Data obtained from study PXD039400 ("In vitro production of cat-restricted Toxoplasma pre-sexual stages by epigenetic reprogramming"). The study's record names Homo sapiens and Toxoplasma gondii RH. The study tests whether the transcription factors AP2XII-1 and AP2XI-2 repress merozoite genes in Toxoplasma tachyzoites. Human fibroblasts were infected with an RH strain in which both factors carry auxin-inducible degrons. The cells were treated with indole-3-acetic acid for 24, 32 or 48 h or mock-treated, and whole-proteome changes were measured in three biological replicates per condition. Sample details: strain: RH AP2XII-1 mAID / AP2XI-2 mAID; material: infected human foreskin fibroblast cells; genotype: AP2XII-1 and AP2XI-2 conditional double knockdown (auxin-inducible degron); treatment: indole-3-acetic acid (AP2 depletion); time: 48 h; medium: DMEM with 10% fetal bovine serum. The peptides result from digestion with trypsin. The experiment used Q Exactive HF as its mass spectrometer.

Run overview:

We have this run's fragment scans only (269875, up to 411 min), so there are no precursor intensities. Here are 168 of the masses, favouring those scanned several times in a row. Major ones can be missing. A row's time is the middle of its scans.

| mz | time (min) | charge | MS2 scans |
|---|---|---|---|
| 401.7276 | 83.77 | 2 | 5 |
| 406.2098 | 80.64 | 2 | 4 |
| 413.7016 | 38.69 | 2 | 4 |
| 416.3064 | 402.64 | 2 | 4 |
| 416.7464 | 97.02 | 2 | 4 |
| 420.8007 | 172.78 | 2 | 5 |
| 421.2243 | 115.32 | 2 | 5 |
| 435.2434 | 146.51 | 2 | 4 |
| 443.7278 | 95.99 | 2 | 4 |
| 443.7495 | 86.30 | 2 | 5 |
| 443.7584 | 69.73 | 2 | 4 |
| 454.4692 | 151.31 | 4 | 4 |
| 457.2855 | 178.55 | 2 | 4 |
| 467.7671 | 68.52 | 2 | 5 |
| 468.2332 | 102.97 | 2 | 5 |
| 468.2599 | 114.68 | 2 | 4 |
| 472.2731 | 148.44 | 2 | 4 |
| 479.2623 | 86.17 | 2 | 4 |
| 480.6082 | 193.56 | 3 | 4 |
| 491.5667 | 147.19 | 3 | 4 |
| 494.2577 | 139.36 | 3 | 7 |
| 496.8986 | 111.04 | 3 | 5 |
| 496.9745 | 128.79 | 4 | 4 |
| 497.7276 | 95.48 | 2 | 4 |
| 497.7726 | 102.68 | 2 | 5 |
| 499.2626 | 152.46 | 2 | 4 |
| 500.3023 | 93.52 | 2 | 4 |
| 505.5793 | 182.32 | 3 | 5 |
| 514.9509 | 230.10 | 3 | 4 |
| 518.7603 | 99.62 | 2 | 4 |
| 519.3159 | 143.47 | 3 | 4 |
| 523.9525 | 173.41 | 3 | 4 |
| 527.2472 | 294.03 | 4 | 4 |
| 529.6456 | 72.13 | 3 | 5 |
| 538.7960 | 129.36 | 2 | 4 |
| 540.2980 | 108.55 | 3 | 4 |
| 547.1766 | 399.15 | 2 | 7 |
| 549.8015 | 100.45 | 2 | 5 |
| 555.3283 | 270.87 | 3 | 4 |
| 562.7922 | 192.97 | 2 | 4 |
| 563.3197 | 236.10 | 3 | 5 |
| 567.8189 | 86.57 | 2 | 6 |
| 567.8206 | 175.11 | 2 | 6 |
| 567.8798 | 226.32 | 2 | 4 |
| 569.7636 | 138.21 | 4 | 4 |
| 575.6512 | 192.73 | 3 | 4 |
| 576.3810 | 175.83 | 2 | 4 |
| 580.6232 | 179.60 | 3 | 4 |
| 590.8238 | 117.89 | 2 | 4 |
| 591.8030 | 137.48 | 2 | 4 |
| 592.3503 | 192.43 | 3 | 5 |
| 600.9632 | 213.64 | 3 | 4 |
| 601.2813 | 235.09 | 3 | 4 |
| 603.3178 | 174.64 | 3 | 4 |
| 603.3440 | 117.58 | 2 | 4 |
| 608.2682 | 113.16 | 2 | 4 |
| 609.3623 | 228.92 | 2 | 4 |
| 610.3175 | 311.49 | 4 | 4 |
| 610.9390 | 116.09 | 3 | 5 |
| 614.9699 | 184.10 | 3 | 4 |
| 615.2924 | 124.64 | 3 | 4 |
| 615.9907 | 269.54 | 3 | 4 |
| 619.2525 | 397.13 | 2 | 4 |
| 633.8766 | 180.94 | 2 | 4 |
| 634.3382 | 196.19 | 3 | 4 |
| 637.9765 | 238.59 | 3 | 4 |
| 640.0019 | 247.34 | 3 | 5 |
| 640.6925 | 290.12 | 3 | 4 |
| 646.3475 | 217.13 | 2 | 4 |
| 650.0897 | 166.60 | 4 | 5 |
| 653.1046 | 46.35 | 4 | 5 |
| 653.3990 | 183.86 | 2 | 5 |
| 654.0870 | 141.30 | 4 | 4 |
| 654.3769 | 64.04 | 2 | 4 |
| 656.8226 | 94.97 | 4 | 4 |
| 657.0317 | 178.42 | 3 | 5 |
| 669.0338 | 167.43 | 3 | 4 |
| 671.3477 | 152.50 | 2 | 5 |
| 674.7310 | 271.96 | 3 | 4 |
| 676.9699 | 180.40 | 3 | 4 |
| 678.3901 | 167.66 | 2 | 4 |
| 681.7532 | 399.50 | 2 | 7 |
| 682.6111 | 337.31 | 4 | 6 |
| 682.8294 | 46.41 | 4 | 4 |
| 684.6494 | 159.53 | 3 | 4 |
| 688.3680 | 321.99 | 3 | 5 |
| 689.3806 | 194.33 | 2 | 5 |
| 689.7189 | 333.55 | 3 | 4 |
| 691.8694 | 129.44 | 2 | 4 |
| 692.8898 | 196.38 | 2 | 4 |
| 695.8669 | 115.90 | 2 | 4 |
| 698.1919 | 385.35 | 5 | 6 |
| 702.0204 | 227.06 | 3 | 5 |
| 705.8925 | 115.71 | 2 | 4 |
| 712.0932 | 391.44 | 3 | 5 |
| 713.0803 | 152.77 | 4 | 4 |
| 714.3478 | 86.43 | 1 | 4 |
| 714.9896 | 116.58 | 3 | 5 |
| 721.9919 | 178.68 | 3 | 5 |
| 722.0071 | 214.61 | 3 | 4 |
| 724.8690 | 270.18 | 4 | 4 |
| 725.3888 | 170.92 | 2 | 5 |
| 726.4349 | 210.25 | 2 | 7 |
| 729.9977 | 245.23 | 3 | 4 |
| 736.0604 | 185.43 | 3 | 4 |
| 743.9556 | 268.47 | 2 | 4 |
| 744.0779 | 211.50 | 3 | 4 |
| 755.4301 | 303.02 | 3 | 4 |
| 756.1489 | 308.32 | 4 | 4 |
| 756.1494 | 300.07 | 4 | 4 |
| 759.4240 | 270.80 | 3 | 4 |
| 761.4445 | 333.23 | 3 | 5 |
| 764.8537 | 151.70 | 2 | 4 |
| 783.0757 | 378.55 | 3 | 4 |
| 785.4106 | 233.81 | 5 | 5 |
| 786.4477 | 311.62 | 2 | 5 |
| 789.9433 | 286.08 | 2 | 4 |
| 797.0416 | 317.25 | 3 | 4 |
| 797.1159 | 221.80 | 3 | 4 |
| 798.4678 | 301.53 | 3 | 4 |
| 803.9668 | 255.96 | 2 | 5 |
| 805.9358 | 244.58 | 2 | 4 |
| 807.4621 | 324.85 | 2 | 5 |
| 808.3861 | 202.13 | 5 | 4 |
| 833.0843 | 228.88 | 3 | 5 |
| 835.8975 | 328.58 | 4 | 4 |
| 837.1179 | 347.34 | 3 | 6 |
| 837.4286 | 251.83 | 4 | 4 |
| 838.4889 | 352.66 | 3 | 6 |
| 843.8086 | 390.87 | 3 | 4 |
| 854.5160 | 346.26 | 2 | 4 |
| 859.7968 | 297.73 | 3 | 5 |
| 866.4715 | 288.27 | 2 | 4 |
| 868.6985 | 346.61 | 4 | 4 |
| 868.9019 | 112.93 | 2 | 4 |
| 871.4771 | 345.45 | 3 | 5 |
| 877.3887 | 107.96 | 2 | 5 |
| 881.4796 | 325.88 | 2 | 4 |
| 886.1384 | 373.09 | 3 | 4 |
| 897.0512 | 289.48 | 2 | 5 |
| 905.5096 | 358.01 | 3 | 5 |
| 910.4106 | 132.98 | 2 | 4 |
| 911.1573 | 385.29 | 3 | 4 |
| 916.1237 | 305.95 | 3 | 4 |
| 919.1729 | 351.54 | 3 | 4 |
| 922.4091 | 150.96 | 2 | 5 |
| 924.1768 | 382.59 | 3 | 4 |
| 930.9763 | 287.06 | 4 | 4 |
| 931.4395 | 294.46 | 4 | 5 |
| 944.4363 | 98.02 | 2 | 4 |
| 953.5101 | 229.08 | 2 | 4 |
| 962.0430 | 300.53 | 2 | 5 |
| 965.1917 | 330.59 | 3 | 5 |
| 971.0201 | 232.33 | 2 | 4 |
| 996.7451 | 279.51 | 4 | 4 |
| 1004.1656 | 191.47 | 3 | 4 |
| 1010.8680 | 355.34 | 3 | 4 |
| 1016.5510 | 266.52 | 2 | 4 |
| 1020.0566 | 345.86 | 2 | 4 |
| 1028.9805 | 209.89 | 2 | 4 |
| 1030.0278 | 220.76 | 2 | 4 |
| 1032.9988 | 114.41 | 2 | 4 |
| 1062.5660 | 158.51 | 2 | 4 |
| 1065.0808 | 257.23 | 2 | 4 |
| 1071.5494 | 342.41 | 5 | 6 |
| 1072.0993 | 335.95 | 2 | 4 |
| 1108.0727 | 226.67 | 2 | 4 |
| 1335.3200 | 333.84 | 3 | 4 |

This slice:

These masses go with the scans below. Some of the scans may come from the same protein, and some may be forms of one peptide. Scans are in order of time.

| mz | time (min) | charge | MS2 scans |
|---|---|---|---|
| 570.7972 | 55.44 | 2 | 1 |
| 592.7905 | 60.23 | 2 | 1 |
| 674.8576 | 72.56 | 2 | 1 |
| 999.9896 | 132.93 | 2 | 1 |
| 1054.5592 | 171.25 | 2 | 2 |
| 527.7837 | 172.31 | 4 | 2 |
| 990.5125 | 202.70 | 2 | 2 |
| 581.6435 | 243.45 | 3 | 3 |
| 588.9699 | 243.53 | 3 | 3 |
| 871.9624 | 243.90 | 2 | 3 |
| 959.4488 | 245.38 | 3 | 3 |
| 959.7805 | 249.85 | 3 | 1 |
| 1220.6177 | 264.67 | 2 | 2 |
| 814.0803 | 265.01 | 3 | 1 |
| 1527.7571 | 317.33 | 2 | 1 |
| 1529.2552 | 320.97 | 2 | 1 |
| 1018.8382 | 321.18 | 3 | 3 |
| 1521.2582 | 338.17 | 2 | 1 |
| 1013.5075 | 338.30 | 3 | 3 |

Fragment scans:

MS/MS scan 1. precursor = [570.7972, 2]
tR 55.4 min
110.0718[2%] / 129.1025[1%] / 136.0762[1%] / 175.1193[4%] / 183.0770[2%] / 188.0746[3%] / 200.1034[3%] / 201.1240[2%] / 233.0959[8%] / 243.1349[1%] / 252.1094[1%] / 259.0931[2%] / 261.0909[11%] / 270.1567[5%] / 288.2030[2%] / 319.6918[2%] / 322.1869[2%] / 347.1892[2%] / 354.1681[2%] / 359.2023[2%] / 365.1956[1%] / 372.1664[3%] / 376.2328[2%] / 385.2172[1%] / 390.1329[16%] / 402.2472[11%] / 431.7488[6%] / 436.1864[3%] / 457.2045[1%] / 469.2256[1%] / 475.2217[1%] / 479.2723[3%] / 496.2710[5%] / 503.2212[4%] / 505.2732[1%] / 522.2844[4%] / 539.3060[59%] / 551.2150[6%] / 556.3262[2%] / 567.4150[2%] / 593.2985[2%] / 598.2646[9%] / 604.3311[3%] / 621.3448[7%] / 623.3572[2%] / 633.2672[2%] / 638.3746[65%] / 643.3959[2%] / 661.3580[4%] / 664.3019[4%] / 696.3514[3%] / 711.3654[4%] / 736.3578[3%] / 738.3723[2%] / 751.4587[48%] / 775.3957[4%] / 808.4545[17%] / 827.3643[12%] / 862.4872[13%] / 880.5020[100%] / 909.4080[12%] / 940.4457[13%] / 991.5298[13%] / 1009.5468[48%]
Candidate: MEELVHNIR [confident]
Ions assigned:
110.0718  immonium H
175.1193  y1
233.0959  a2
243.1349  int. EL
252.1094  int. HN
259.0931  int. EE
261.0909  b2
270.1567  y4^2+
288.2030  y2
319.6918  y5^2+
365.1956  int. HNI
376.2328  y6^2+
385.2172  y3-NH3
390.1329  b3
402.2472  y3
431.7488  y7-H2O^2+
475.2217  a4
496.2710  y8-H2O^2+
503.2212  b4
505.2732  y8^2+
522.2844  y4-NH3
539.3060  y4
621.3448  y5-NH3
638.3746  y5
751.4587  y6
862.4872  y7-H2O
880.5020  y7
991.5298  y8-H2O
1009.5468  y8
Another precursor seems to contribute: AHLM[+15.9949]EIQVNGGTVAEK (3+, m/z 571.63): b3 322.1869, b4 469.2256, b5 598.2646, y6 604.3311, y8 775.3957

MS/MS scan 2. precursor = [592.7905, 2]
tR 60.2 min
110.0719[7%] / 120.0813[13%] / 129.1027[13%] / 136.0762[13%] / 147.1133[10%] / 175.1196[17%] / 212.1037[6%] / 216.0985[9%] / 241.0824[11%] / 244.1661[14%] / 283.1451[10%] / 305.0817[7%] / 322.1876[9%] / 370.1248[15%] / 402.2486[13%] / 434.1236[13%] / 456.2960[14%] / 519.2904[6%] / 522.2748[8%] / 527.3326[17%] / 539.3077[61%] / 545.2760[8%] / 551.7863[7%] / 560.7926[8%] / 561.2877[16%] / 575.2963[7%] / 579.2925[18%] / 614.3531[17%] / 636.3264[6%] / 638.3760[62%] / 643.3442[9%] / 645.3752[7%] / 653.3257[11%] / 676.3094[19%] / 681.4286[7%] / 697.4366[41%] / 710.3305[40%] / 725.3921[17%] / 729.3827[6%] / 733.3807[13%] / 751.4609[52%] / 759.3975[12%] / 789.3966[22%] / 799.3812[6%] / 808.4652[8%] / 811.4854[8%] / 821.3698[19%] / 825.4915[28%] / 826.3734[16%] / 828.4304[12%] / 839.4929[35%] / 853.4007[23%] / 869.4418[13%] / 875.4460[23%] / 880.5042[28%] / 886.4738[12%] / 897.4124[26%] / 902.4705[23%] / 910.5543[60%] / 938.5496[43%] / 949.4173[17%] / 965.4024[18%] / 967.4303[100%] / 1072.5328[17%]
Compared with scan 1, this peptide measures about 43.99 Da heavier. Recurring here: that scan's y1, y3, y4, y5, y6 and y7. Shifted by that mass: that scan's b2 to 305.0817, b3 to 434.1236.
Candidate: [+27.9949]-M[+15.9949]EELVHNIR [fairly confident]
Ions assigned:
110.0719  immonium H
175.1196  y1
241.0824  b2-CH4SO
305.0817  b2
370.1248  b3-CH4SO
402.2486  y3
434.1236  b3
539.3077  y4
560.7926  prec-CH4SO^2+
638.3760  y5
751.4609  y6
880.5042  y7

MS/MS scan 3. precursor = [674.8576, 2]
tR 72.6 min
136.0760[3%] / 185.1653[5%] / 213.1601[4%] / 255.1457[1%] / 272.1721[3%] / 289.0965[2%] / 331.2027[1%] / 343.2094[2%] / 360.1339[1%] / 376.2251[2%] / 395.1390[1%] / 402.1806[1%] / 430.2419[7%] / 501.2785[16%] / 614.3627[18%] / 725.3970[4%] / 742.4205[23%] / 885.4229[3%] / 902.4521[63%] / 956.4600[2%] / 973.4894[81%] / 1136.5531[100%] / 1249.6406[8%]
Candidate: VLYAC[+57.0215]QLASAPR [confident]
Ions assigned:
136.0760  immonium Y
185.1653  a2
213.1601  b2
255.1457  y2-NH3
272.1721  y2
289.0965  int. C[+57.0215]Q
343.2094  y3
360.1339  int. AC[+57.0215]Q
376.2251  b3
395.1390  int. YAC[+57.0215]
402.1806  int. C[+57.0215]QL
430.2419  y4
501.2785  y5
614.3627  y6
725.3970  y7-NH3
742.4205  y7
885.4229  y8-NH3
902.4521  y8
956.4600  y9-NH3
973.4894  y9
1136.5531  y10
1249.6406  y11

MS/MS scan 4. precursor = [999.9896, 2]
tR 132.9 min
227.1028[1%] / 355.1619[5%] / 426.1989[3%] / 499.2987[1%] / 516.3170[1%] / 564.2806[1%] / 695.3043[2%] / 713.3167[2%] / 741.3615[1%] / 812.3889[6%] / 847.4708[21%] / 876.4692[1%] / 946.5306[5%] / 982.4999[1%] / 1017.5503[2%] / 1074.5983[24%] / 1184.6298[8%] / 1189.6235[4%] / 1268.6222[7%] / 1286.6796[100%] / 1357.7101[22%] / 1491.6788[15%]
Candidate: SAEPEQAPDGAVPAYLLDR [fairly confident]
Ions assigned:
227.1028  int. EP
355.1619  int. PEQ
426.1989  int. PEQA
516.3170  y4
695.3043  b7-H2O
713.3167  b7
847.4708  y7
946.5306  y8
1074.5983  y10
1189.6235  y11
1286.6796  y12
1357.7101  y13

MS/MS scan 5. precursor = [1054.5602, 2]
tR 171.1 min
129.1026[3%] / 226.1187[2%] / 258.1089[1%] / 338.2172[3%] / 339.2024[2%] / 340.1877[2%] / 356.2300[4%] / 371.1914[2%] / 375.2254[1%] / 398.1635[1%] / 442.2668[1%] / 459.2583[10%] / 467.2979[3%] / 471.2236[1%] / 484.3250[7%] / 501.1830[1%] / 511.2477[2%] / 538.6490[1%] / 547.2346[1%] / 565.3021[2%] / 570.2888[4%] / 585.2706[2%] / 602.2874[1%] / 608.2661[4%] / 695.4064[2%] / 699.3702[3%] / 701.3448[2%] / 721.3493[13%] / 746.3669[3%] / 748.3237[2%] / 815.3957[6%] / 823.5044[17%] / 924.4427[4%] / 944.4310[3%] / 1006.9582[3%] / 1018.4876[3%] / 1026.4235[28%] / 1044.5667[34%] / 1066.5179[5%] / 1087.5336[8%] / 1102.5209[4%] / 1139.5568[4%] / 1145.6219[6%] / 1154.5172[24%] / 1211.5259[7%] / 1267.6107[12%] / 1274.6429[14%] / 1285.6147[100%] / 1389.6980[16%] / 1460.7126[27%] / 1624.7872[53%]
Candidate: KNLKPEIPPFENYYDKL [fairly confident]
Ions assigned:
226.1187  b2-NH3
338.2172  b3-H2O
339.2024  b3-NH3
340.1877  int. PEI
356.2300  b3
375.2254  y3
467.2979  b4-NH3
471.2236  int. PPFE
484.3250  b4
585.2706  int. PPFEN
701.3448  y5
815.3957  y6
823.5044  b7
944.4310  y7
1267.6107  y10-H2O
1285.6147  y10
1624.7872  y13

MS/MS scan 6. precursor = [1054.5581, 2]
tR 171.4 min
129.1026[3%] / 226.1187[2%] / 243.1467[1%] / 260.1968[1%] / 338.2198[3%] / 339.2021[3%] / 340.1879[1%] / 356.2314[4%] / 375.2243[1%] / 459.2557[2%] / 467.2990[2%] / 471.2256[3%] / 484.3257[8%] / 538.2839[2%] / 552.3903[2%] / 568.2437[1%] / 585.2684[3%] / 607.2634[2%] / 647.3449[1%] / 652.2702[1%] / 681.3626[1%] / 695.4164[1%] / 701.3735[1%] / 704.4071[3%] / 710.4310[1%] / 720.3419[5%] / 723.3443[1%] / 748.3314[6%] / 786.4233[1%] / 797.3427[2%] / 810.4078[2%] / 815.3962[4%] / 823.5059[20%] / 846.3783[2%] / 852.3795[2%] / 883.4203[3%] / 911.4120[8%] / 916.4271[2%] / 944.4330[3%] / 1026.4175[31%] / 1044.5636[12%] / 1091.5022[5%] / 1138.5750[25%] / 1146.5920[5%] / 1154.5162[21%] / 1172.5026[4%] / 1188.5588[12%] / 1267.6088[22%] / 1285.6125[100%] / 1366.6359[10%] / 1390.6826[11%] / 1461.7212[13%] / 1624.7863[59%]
Same precursor as scan 5 and at about the same time. Shared peaks include scan 5's b3, b4, b7, y3, y6, y7, y10 and y13.
Candidate: KNLKPEIPPFENYYDKL [confident]
Ions assigned:
226.1187  b2-NH3
243.1467  b2
260.1968  y2
338.2198  b3-H2O
339.2021  b3-NH3
340.1879  int. PEI
356.2314  b3
375.2243  y3
467.2990  b4-NH3
471.2256  int. PPFE
484.3257  b4
538.2839  y4
585.2684  int. PPFEN
681.3626  int. PEIPPF
710.4310  b6
748.3314  int. PPFENY
815.3962  y6
823.5059  b7
944.4330  y7
1091.5022  y8
1188.5588  y9
1267.6088  y10-H2O
1285.6125  y10
1624.7863  y13

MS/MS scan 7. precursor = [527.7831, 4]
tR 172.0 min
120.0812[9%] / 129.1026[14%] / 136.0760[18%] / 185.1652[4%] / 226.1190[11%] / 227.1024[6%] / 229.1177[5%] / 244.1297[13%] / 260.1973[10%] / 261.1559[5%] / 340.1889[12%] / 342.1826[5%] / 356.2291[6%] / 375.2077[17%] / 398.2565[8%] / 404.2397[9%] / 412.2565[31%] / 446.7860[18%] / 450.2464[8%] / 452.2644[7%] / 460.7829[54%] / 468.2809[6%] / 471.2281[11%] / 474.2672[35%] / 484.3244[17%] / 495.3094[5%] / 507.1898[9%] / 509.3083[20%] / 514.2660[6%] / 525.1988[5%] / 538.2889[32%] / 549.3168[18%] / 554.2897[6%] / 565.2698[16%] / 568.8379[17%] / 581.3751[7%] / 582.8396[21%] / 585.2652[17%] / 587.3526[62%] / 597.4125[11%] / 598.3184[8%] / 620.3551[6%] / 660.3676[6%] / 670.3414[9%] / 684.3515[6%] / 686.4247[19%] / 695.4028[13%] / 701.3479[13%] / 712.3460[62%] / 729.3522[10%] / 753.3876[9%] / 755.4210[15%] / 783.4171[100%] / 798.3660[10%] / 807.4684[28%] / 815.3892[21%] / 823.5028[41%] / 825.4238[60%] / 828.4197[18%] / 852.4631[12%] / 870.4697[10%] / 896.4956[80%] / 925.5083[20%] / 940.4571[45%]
Same neutral mass as scan 6, at another charge. The peaks in common include that scan's b3, b4, b7, y2, y4 and y6.
Candidate: KNLKPEIPPFENYYDKL [confident]
Ions assigned:
120.0812  immonium F
136.0760  immonium Y
226.1190  b2-NH3
260.1973  y2
340.1889  int. PEI
342.1826  int. PPF
356.2291  b3
412.2565  b7^2+
452.2644  b8-NH3^2+
460.7829  b8^2+
468.2809  int. LKPE
484.3244  b4
509.3083  b9^2+
538.2889  y4
581.3751  b5
582.8396  b10^2+
585.2652  int. PPFEN
701.3479  y5
798.3660  y6-NH3
815.3892  y6
823.5028  b7
Another precursor seems to contribute: GLQHLYALVLVNNK (3+, m/z 527.98): y2 261.1559, y4 474.2672, b5 549.3168, y5 587.3526, b7 783.4171, b8 896.4956

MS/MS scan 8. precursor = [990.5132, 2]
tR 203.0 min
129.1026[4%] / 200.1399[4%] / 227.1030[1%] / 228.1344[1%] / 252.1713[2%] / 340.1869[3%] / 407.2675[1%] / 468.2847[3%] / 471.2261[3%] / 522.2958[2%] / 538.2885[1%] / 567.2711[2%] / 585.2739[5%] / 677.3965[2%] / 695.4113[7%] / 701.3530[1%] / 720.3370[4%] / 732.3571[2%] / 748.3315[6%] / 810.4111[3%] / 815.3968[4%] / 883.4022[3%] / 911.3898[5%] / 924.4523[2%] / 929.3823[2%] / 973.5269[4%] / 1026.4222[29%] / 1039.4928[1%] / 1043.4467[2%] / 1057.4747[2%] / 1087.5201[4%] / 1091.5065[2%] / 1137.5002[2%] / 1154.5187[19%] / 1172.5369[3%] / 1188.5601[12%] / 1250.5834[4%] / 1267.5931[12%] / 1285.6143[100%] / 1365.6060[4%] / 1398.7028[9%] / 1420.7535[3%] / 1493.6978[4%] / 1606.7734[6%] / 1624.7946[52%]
Compared with scan 6, this peptide measures about 128.09 Da lighter. The peaks in common include that scan's y4, y6, y8, y9, y10 and y13. Moved by the same mass: that scan's b3 to 228.1344 (b2 here), b7 to 695.4113 (b6 here).
Candidate: NLKPEIPPFENYYDKL [confident]
Ions assigned:
200.1399  a2
227.1030  int. PE
228.1344  b2
340.1869  int. PEI
468.2847  int. LKPE
471.2261  int. PPFE
538.2885  y4
677.3965  b6-H2O
695.4113  b6
701.3530  y5
748.3315  int. PPFENY
815.3968  y6
1091.5065  y8
1188.5601  y9
1267.5931  y10-H2O
1285.6143  y10
1398.7028  y11
1606.7734  y13-H2O
1624.7946  y13

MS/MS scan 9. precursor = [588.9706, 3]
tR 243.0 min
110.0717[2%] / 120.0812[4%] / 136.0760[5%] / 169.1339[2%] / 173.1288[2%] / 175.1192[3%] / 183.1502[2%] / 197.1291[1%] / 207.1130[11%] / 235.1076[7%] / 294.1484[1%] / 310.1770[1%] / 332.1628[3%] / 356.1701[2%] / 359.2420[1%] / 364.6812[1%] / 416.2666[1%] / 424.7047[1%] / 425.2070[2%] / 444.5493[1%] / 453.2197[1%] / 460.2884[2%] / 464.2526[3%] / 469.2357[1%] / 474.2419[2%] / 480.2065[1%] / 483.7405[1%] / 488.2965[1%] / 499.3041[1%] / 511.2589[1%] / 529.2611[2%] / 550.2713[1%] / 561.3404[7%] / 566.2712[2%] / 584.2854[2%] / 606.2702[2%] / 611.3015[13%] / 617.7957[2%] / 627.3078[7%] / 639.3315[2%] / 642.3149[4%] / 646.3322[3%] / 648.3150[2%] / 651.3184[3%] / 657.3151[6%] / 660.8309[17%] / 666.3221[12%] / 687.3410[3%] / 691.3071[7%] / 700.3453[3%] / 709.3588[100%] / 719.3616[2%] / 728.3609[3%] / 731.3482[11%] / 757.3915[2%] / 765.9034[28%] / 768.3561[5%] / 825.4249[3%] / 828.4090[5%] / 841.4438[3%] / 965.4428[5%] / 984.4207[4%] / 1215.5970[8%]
Candidate: AYLPVAESFGFTTALR, carrying a sodium ion in place of a proton (+21.982 Da) at an undetermined site [fairly confident]
Ions assigned:
120.0812  immonium F
136.0760  immonium Y
169.1339  int. PV-CO
175.1192  y1
197.1291  int. PV
207.1130  a2
235.1076  b2
359.2420  y3
460.2884  y4
561.3404  y5
611.3015  y11^2+
660.8309  y12^2+
700.3453  y13-H2O^2+
709.3588  y13^2+
757.3915  y14-NH3^2+
765.9034  y14^2+

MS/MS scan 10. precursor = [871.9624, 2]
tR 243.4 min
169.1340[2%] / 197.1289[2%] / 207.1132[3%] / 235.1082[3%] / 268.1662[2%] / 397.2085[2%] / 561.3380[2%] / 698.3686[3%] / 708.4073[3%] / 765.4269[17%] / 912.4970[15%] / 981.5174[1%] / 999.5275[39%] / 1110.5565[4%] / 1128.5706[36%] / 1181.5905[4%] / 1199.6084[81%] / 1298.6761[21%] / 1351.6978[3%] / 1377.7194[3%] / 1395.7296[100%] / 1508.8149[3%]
Against scan 9, this peptide measures about 21.98 Da lighter. Recurring here: scan 9's b2 and y5. Moved by the same mass, divided by the ion's charge: that scan's y13^2+ to 698.3686.
Candidate: AYLPVAESFGFTTALR [confident]
Ions assigned:
169.1340  int. PV-CO
197.1289  int. PV
207.1132  a2
235.1082  b2
268.1662  int. PVA
397.2085  int. PVAE
561.3380  y5
698.3686  y13^2+
708.4073  y6
765.4269  y7
912.4970  y8
981.5174  y9-H2O
999.5275  y9
1110.5565  y10-H2O
1128.5706  y10
1181.5905  y11-H2O
1199.6084  y11
1298.6761  y12
1377.7194  y13-H2O
1395.7296  y13
1508.8149  y14

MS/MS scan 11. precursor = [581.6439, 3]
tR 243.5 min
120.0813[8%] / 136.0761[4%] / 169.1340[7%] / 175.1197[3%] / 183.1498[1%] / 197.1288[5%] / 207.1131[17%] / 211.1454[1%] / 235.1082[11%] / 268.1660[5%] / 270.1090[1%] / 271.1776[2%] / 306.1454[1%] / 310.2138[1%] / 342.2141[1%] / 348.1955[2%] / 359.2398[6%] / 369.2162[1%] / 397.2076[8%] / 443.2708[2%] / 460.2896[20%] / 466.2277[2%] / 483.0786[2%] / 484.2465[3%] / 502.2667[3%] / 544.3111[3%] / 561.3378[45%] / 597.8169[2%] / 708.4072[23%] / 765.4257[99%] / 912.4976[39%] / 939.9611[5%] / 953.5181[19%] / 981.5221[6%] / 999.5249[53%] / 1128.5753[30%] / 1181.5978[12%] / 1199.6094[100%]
Same neutral mass as scan 10, in a different charge state and at about the same time. Recurring here: that scan's b2, y5, y6, y7, y8, y9, y10 and y11.
Candidate: AYLPVAESFGFTTALR [confident]
Ions assigned:
120.0813  immonium F
136.0761  immonium Y
169.1340  int. PV-CO
175.1197  y1
183.1498  int. LP-CO
197.1288  int. PV
207.1131  a2
211.1454  int. LP
235.1082  b2
268.1660  int. PVA
271.1776  y2-NH3
306.1454  int. GFT
310.2138  int. LPV
342.2141  y3-NH3
348.1955  b3
359.2398  y3
397.2076  int. PVAE
460.2896  y4
544.3111  b5
561.3378  y5
708.4072  y6
765.4257  y7
912.4976  y8
981.5221  y9-H2O
999.5249  y9
1128.5753  y10
1181.5978  y11-H2O
1199.6094  y11

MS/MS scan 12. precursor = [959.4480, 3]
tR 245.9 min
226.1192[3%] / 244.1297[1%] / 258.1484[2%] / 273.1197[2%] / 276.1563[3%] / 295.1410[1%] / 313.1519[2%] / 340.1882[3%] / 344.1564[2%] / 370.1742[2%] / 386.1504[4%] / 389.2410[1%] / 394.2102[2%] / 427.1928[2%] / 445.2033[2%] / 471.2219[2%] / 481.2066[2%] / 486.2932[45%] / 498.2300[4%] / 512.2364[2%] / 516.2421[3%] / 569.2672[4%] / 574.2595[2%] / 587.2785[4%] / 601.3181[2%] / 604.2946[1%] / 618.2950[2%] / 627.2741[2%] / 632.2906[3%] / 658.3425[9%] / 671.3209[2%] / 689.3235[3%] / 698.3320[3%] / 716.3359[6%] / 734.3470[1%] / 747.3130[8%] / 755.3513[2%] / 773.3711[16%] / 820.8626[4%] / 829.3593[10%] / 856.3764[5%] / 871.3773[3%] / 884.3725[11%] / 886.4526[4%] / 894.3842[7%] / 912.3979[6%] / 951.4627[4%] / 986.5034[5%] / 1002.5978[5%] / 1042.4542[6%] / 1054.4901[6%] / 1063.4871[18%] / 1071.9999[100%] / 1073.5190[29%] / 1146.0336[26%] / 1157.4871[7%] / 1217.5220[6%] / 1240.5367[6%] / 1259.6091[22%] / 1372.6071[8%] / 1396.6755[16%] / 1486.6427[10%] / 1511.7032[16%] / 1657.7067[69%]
Candidate: AATSGQAFPQC[+57.0215]VFDHWSTLNGDPLEK [confident]
Ions assigned:
226.1192  b3-H2O
244.1297  b3
258.1484  y2-H2O
273.1197  int. SGQ
276.1563  y2
313.1519  b4-H2O
340.1882  int. PLE
344.1564  int. SGQA
370.1742  b5-H2O
386.1504  int. PQC[+57.0215]
389.2410  y3
486.2932  y4
498.2300  b6-H2O
516.2421  b6
569.2672  b7-H2O
587.2785  b7
601.3181  y5
632.2906  int. PQC[+57.0215]VF
658.3425  y6
716.3359  b8-H2O
734.3470  b8
747.3130  int. PQC[+57.0215]VFD
755.3513  y7-NH3
986.5034  y9
1063.4871  y18-NH3^2+
1071.9999  y18^2+
1259.6091  y11
1396.6755  y12
1511.7032  y13

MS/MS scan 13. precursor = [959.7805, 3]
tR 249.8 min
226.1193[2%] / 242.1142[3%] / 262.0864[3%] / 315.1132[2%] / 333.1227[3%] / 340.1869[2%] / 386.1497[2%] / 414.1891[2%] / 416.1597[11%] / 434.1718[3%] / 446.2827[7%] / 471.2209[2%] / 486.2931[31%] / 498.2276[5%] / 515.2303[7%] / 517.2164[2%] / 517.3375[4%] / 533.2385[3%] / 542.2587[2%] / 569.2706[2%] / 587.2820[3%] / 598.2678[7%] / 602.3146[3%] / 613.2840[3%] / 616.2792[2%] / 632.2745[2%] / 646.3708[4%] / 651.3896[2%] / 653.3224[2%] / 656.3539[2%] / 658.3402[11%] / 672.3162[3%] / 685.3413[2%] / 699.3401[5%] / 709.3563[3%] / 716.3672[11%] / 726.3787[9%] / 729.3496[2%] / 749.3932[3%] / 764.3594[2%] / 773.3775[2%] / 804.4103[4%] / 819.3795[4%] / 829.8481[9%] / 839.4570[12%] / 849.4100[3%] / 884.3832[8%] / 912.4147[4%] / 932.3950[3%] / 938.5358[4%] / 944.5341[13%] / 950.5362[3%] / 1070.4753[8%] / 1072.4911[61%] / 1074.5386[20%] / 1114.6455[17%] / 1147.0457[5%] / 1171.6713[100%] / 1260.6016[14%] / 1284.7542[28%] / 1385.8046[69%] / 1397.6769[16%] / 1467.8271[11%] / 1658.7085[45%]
Against scan 12, the neutral mass is about 1.00 Da heavier. Shared peaks include that scan's b7, y4 and y6. Shifted by that mass, divided by the ion's charge: that scan's y11 to 1260.6016, y12 to 1397.6769, y18^2+ to 1072.4911.
Candidate: AATSGQAFPQC[+57.0215]VFDHWSTLN[+0.9840]GDPLEK [fairly confident]
Ions assigned:
226.1193  b3-H2O
340.1869  int. PLE
386.1497  int. PQC[+57.0215]
486.2931  y4
498.2276  b6-H2O
569.2706  b7-H2O
587.2820  b7
658.3402  y6
699.3401  y12^2+
773.3775  y7
912.4147  y24^3+
1072.4911  y18^2+
1074.5386  y10
1260.6016  y11
1397.6769  y12

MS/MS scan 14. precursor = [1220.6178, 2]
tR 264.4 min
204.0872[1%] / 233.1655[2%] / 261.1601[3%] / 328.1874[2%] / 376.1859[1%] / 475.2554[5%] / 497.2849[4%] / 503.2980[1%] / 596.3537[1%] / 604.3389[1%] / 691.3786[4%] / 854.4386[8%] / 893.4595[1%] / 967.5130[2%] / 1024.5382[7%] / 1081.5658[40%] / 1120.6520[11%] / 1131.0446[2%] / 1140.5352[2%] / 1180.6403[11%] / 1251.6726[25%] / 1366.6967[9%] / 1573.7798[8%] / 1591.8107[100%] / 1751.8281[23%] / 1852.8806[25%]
Candidate: FLVDITC[+57.0215]PQDAVGGIYSTLNTR [confident]
Ions assigned:
233.1655  a2
261.1601  b2
328.1874  int. LVD
475.2554  b4
503.2980  y4
604.3389  y5
691.3786  y6
854.4386  y7
967.5130  y8
1024.5382  y9
1081.5658  y10
1180.6403  y11
1251.6726  y12
1366.6967  y13
1573.7798  y15-H2O
1591.8107  y15
1751.8281  y16
1852.8806  y17

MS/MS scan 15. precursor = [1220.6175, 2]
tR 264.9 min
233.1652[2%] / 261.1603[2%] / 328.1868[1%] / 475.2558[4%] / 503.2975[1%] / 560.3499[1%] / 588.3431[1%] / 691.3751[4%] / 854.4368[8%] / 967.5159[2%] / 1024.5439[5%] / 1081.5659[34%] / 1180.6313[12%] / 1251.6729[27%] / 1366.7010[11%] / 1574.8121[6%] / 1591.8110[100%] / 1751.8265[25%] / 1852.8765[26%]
The same precursor as scan 14. The peaks in common include that scan's y9, y10, y11, y12, y13, y15, y16 and y17.
Candidate: FLVDITC[+57.0215]PQDAVGGIYSTLNTR [confident]
Ions assigned:
233.1652  a2
261.1603  b2
328.1868  int. LVD
475.2558  b4
503.2975  y4
588.3431  b5
691.3751  y6
854.4368  y7
967.5159  y8
1024.5439  y9
1081.5659  y10
1180.6313  y11
1251.6729  y12
1366.7010  y13
1591.8110  y15
1751.8265  y16
1852.8765  y17

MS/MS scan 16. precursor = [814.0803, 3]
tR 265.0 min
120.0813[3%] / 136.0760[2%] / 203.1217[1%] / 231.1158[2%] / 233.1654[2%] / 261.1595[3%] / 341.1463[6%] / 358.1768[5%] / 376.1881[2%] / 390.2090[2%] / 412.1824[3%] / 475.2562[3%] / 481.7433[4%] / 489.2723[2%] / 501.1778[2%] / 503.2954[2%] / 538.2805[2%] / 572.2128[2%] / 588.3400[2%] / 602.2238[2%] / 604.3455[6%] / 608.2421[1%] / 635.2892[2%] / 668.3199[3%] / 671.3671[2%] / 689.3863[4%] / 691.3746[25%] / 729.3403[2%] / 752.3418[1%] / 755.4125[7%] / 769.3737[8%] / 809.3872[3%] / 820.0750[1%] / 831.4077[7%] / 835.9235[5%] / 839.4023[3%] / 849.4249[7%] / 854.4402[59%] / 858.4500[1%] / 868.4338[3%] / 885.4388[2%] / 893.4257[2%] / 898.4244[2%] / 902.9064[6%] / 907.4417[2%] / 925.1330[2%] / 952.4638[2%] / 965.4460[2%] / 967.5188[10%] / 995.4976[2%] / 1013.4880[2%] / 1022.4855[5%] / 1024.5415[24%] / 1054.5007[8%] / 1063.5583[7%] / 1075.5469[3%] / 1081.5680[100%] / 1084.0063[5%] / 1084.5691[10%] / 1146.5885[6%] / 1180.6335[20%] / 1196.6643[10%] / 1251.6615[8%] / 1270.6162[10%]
The same neutral mass as scan 15, in a different charge state and at about the same time. The peaks in common include that scan's y4, y6, y7, y8, y9, y10, y11 and y12.
Candidate: FLVDITC[+57.0215]PQDAVGGIYSTLNTR [confident]
Ions assigned:
120.0813  immonium F
136.0760  immonium Y
233.1654  a2
261.1595  b2
341.1463  int. PQD
390.2090  y3
412.1824  int. PQDA
475.2562  b4
501.1778  int. C[+57.0215]PQD
503.2954  y4
588.3400  b5
604.3455  y5
671.3671  b6-H2O
689.3863  b6
691.3746  y6
831.4077  b7-H2O
849.4249  b7
854.4402  y7
967.5188  y8
1024.5415  y9
1063.5583  y10-H2O
1081.5680  y10
1180.6335  y11
1251.6615  y12

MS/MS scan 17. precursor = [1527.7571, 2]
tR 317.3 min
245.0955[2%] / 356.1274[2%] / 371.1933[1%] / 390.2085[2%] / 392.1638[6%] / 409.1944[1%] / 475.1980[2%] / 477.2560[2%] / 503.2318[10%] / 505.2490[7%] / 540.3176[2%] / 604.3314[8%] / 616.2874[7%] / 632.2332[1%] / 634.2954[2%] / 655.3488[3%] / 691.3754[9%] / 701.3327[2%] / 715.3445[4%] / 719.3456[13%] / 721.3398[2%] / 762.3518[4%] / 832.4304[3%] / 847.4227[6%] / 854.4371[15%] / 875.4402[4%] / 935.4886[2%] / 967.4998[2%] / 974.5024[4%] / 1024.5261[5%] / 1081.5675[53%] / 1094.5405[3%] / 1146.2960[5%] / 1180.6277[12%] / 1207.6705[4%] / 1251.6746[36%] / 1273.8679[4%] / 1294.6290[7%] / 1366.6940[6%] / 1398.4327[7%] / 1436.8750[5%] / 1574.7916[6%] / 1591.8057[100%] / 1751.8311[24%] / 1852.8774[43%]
Against scan 14, the neutral mass is about 614.28 Da heavier. Recurring here: that scan's y9, y10, y11, y12, y13, y15, y16 and y17. Shifted by that mass: that scan's b2 to 875.4402 (b7 here).
Candidate: LQEPM[+15.9949]FLVDITC[+57.0215]PQDAVGGIYSTLNTR [confident]
Ions assigned:
245.0955  int. PM[+15.9949]
371.1933  b3
390.2085  y3
392.1638  int. PM[+15.9949]F
505.2490  int. PM[+15.9949]FL
604.3314  y5
691.3754  y6
719.3456  int. PM[+15.9949]FLVD
762.3518  b6
854.4371  y7
875.4402  b7
974.5024  b8
1024.5261  y9
1081.5675  y10
1180.6277  y11
1251.6746  y12
1366.6940  y13
1574.7916  y15-NH3
1591.8057  y15
1751.8311  y16
1852.8774  y17

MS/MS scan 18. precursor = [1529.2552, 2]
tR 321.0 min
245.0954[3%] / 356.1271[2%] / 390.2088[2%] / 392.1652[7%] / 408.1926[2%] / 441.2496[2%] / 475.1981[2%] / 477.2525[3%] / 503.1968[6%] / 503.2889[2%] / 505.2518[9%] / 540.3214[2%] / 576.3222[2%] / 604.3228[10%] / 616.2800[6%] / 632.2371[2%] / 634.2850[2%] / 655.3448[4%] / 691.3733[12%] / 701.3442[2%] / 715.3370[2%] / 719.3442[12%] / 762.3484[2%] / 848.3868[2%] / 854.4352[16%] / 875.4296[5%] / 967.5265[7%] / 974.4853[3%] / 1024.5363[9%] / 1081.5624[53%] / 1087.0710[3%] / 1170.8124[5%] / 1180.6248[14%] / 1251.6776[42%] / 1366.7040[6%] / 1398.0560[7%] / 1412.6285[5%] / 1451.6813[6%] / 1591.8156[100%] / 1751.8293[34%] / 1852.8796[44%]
Candidate: LQEPM[+15.9949]FLVDITC[+57.0215]PQDAVGGIYSTLNTR picked at isotope +3 [confident]
Ions assigned:
245.0954  int. PM[+15.9949]
390.2088  y3
392.1652  int. PM[+15.9949]F
408.1926  int. M[+15.9949]FL
503.2889  y4
691.3733  y6
719.3442  int. PM[+15.9949]FLVD
762.3484  b6
854.4352  y7
875.4296  b7
967.5265  y8
974.4853  b8
1024.5363  y9
1081.5624  y10
1180.6248  y11
1251.6776  y12
1366.7040  y13
1591.8156  y15
1751.8293  y16
1852.8796  y17

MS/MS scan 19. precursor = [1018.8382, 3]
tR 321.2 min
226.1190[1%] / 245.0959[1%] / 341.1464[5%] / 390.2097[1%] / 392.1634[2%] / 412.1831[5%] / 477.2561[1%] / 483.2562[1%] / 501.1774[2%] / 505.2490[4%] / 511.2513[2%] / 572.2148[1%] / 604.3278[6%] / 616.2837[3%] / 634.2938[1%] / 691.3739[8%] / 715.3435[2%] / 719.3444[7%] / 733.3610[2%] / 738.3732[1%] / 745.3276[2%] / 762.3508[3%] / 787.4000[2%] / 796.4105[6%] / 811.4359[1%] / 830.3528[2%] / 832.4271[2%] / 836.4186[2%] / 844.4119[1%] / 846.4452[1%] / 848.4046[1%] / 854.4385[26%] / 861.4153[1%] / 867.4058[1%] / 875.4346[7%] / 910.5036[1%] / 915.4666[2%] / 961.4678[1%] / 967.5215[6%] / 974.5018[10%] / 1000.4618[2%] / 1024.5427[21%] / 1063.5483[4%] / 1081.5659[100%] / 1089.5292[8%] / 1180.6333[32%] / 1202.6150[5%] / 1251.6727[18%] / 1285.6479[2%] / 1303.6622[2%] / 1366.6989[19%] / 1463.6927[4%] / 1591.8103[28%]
The same neutral mass as scan 17, at another charge, but 4 min later. The peaks in common include scan 17's y6, y7, y9, y10, y11, y12, y13 and y15.
Candidate: LQEPM[+15.9949]FLVDITC[+57.0215]PQDAVGGIYSTLNTR [confident]
Ions assigned:
226.1190  int. PQ
245.0959  int. PM[+15.9949]
341.1464  int. PQD
390.2097  y3
392.1634  int. PM[+15.9949]F
412.1831  int. PQDA
501.1774  int. C[+57.0215]PQD
505.2490  int. PM[+15.9949]FL
511.2513  int. PQDAV
691.3739  y6
719.3444  int. PM[+15.9949]FLVD
745.3276  b6-NH3
762.3508  b6
787.4000  y15-H2O^2+
796.4105  y15^2+
811.4359  b7-CH4SO
854.4385  y7
875.4346  b7
910.5036  b8-CH4SO
967.5215  y8
974.5018  b8
1024.5427  y9
1063.5483  y10-H2O
1081.5659  y10
1089.5292  b9
1180.6333  y11
1202.6150  b10
1251.6727  y12
1285.6479  b11-H2O
1303.6622  b11
1366.6989  y13
1463.6927  b12
1591.8103  y15

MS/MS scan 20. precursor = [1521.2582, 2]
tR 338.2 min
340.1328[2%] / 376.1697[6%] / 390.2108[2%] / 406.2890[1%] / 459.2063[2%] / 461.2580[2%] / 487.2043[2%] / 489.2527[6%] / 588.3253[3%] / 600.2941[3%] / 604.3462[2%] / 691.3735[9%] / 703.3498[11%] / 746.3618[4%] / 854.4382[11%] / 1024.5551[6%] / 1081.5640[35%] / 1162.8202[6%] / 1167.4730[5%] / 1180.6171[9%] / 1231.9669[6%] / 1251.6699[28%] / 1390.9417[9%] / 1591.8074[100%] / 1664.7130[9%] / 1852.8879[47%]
Candidate: LQEPMFLVDITC[+57.0215]PQDAVGGIYSTLNTR picked at isotope +3 [fairly confident]
Ions assigned:
376.1697  int. PMF
390.2108  y3
489.2527  int. PMFL
588.3253  int. PMFLV
604.3462  y5
691.3735  y6
703.3498  int. PMFLVD
746.3618  b6
854.4382  y7
1081.5640  y10
1251.6699  y12
1591.8074  y15
1852.8879  y17

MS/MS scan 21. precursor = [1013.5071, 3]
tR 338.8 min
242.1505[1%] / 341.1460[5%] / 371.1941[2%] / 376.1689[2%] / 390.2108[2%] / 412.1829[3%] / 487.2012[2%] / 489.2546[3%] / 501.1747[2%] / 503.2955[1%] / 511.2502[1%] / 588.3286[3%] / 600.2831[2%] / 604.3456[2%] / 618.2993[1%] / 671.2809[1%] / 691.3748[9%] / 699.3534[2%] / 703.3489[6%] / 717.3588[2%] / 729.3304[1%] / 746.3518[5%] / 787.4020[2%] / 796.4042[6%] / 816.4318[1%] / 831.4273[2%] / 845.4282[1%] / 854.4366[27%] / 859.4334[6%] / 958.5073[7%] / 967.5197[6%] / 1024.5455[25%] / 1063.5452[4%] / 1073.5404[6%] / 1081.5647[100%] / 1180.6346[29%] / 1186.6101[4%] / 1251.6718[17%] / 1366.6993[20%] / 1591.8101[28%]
Compared with scan 19, this peptide measures about 15.99 Da lighter. Shared peaks include scan 19's y8, y9, y10, y11, y12, y13, y15 and y15^2+. Moved by the same mass: that scan's b6 to 746.3518, b7 to 859.4334, b8 to 958.5073, b9 to 1073.5404, b10 to 1186.6101.
Candidate: LQEPMFLVDITC[+57.0215]PQDAVGGIYSTLNTR [confident]
Ions assigned:
242.1505  b2
341.1460  int. PQD
371.1941  b3
376.1689  int. PMF
390.2108  y3
412.1829  int. PQDA
487.2012  int. TC[+57.0215]PQ
489.2546  int. PMFL
501.1747  int. C[+57.0215]PQD
503.2955  y4
511.2502  int. PQDAV
604.3456  y5
691.3748  y6
703.3489  int. PMFLVD
729.3304  b6-NH3
746.3518  b6
787.4020  y15-H2O^2+
796.4042  y15^2+
854.4366  y7
859.4334  b7
958.5073  b8
967.5197  y8
1024.5455  y9
1063.5452  y10-H2O
1073.5404  b9
1081.5647  y10
1180.6346  y11
1186.6101  b10
1251.6718  y12
1366.6993  y13
1591.8101  y15

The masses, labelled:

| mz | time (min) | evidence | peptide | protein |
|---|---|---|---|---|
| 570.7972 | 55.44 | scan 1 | MEELVHNIR | Elongation factor 2, putative (B6KID3) |
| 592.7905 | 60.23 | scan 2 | [+27.9949]-M[+15.9949]EELVHNIR | Elongation factor 2, putative (B6KID3) |
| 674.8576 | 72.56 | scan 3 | VLYAC[+57.0215]QLASAPR | Elongation factor 2, putative (B6KID3) |
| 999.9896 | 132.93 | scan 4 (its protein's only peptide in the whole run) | SAEPEQAPDGAVPAYLLDR | Ribosome biogenesis protein NSA2 homolog (B9PPA9) (rests on one peptide) |
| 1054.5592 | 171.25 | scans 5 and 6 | KNLKPEIPPFENYYDKL | Elongation factor 2, putative (B6KID3) |
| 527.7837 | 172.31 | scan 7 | KNLKPEIPPFENYYDKL | Elongation factor 2, putative (B6KID3) |
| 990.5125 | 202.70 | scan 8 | NLKPEIPPFENYYDKL | Elongation factor 2, putative (B6KID3) |
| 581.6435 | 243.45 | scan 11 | AYLPVAESFGFTTALR | Elongation factor 2, putative (B6KID3) |
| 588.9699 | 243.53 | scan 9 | AYLPVAESFGFTTALR with a sodium ion in place of a proton (+21.982 Da) (unlocalised) | Elongation factor 2, putative (B6KID3) |
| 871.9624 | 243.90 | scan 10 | AYLPVAESFGFTTALR | Elongation factor 2, putative (B6KID3) |
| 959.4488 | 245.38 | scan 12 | AATSGQAFPQC[+57.0215]VFDHWSTLNGDPLEK | Elongation factor 2, putative (B6KID3) |
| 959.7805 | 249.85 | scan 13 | AATSGQAFPQC[+57.0215]VFDHWSTLN[+0.9840]GDPLEK | Elongation factor 2, putative (B6KID3) |
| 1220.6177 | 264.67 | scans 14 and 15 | FLVDITC[+57.0215]PQDAVGGIYSTLNTR | Elongation factor 2, putative (B6KID3) |
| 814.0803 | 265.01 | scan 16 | FLVDITC[+57.0215]PQDAVGGIYSTLNTR | Elongation factor 2, putative (B6KID3) |
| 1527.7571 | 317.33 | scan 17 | LQEPM[+15.9949]FLVDITC[+57.0215]PQDAVGGIYSTLNTR | Elongation factor 2, putative (B6KID3) |
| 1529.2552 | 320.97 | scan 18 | LQEPM[+15.9949]FLVDITC[+57.0215]PQDAVGGIYSTLNTR picked at isotope +3 | Elongation factor 2, putative (B6KID3) |
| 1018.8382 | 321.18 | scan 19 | LQEPM[+15.9949]FLVDITC[+57.0215]PQDAVGGIYSTLNTR | Elongation factor 2, putative (B6KID3) |
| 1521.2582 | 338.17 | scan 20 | LQEPMFLVDITC[+57.0215]PQDAVGGIYSTLNTR picked at isotope +3 | Elongation factor 2, putative (B6KID3) |
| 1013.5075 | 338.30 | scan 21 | LQEPMFLVDITC[+57.0215]PQDAVGGIYSTLNTR | Elongation factor 2, putative (B6KID3) |

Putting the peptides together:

- Scans 1, 2, 3, 5, 6, 7, 8, 9, 10, 11, 12, 13, 14, 15, 16, 17, 18, 19, 20 and 21: 8 peptides of Elongation factor 2, putative (BN1205_043820, B6KID3, Toxoplasma gondii). These scans cover residues 702-740, 760-801, 805-813 and 816-832 of its 832 residues.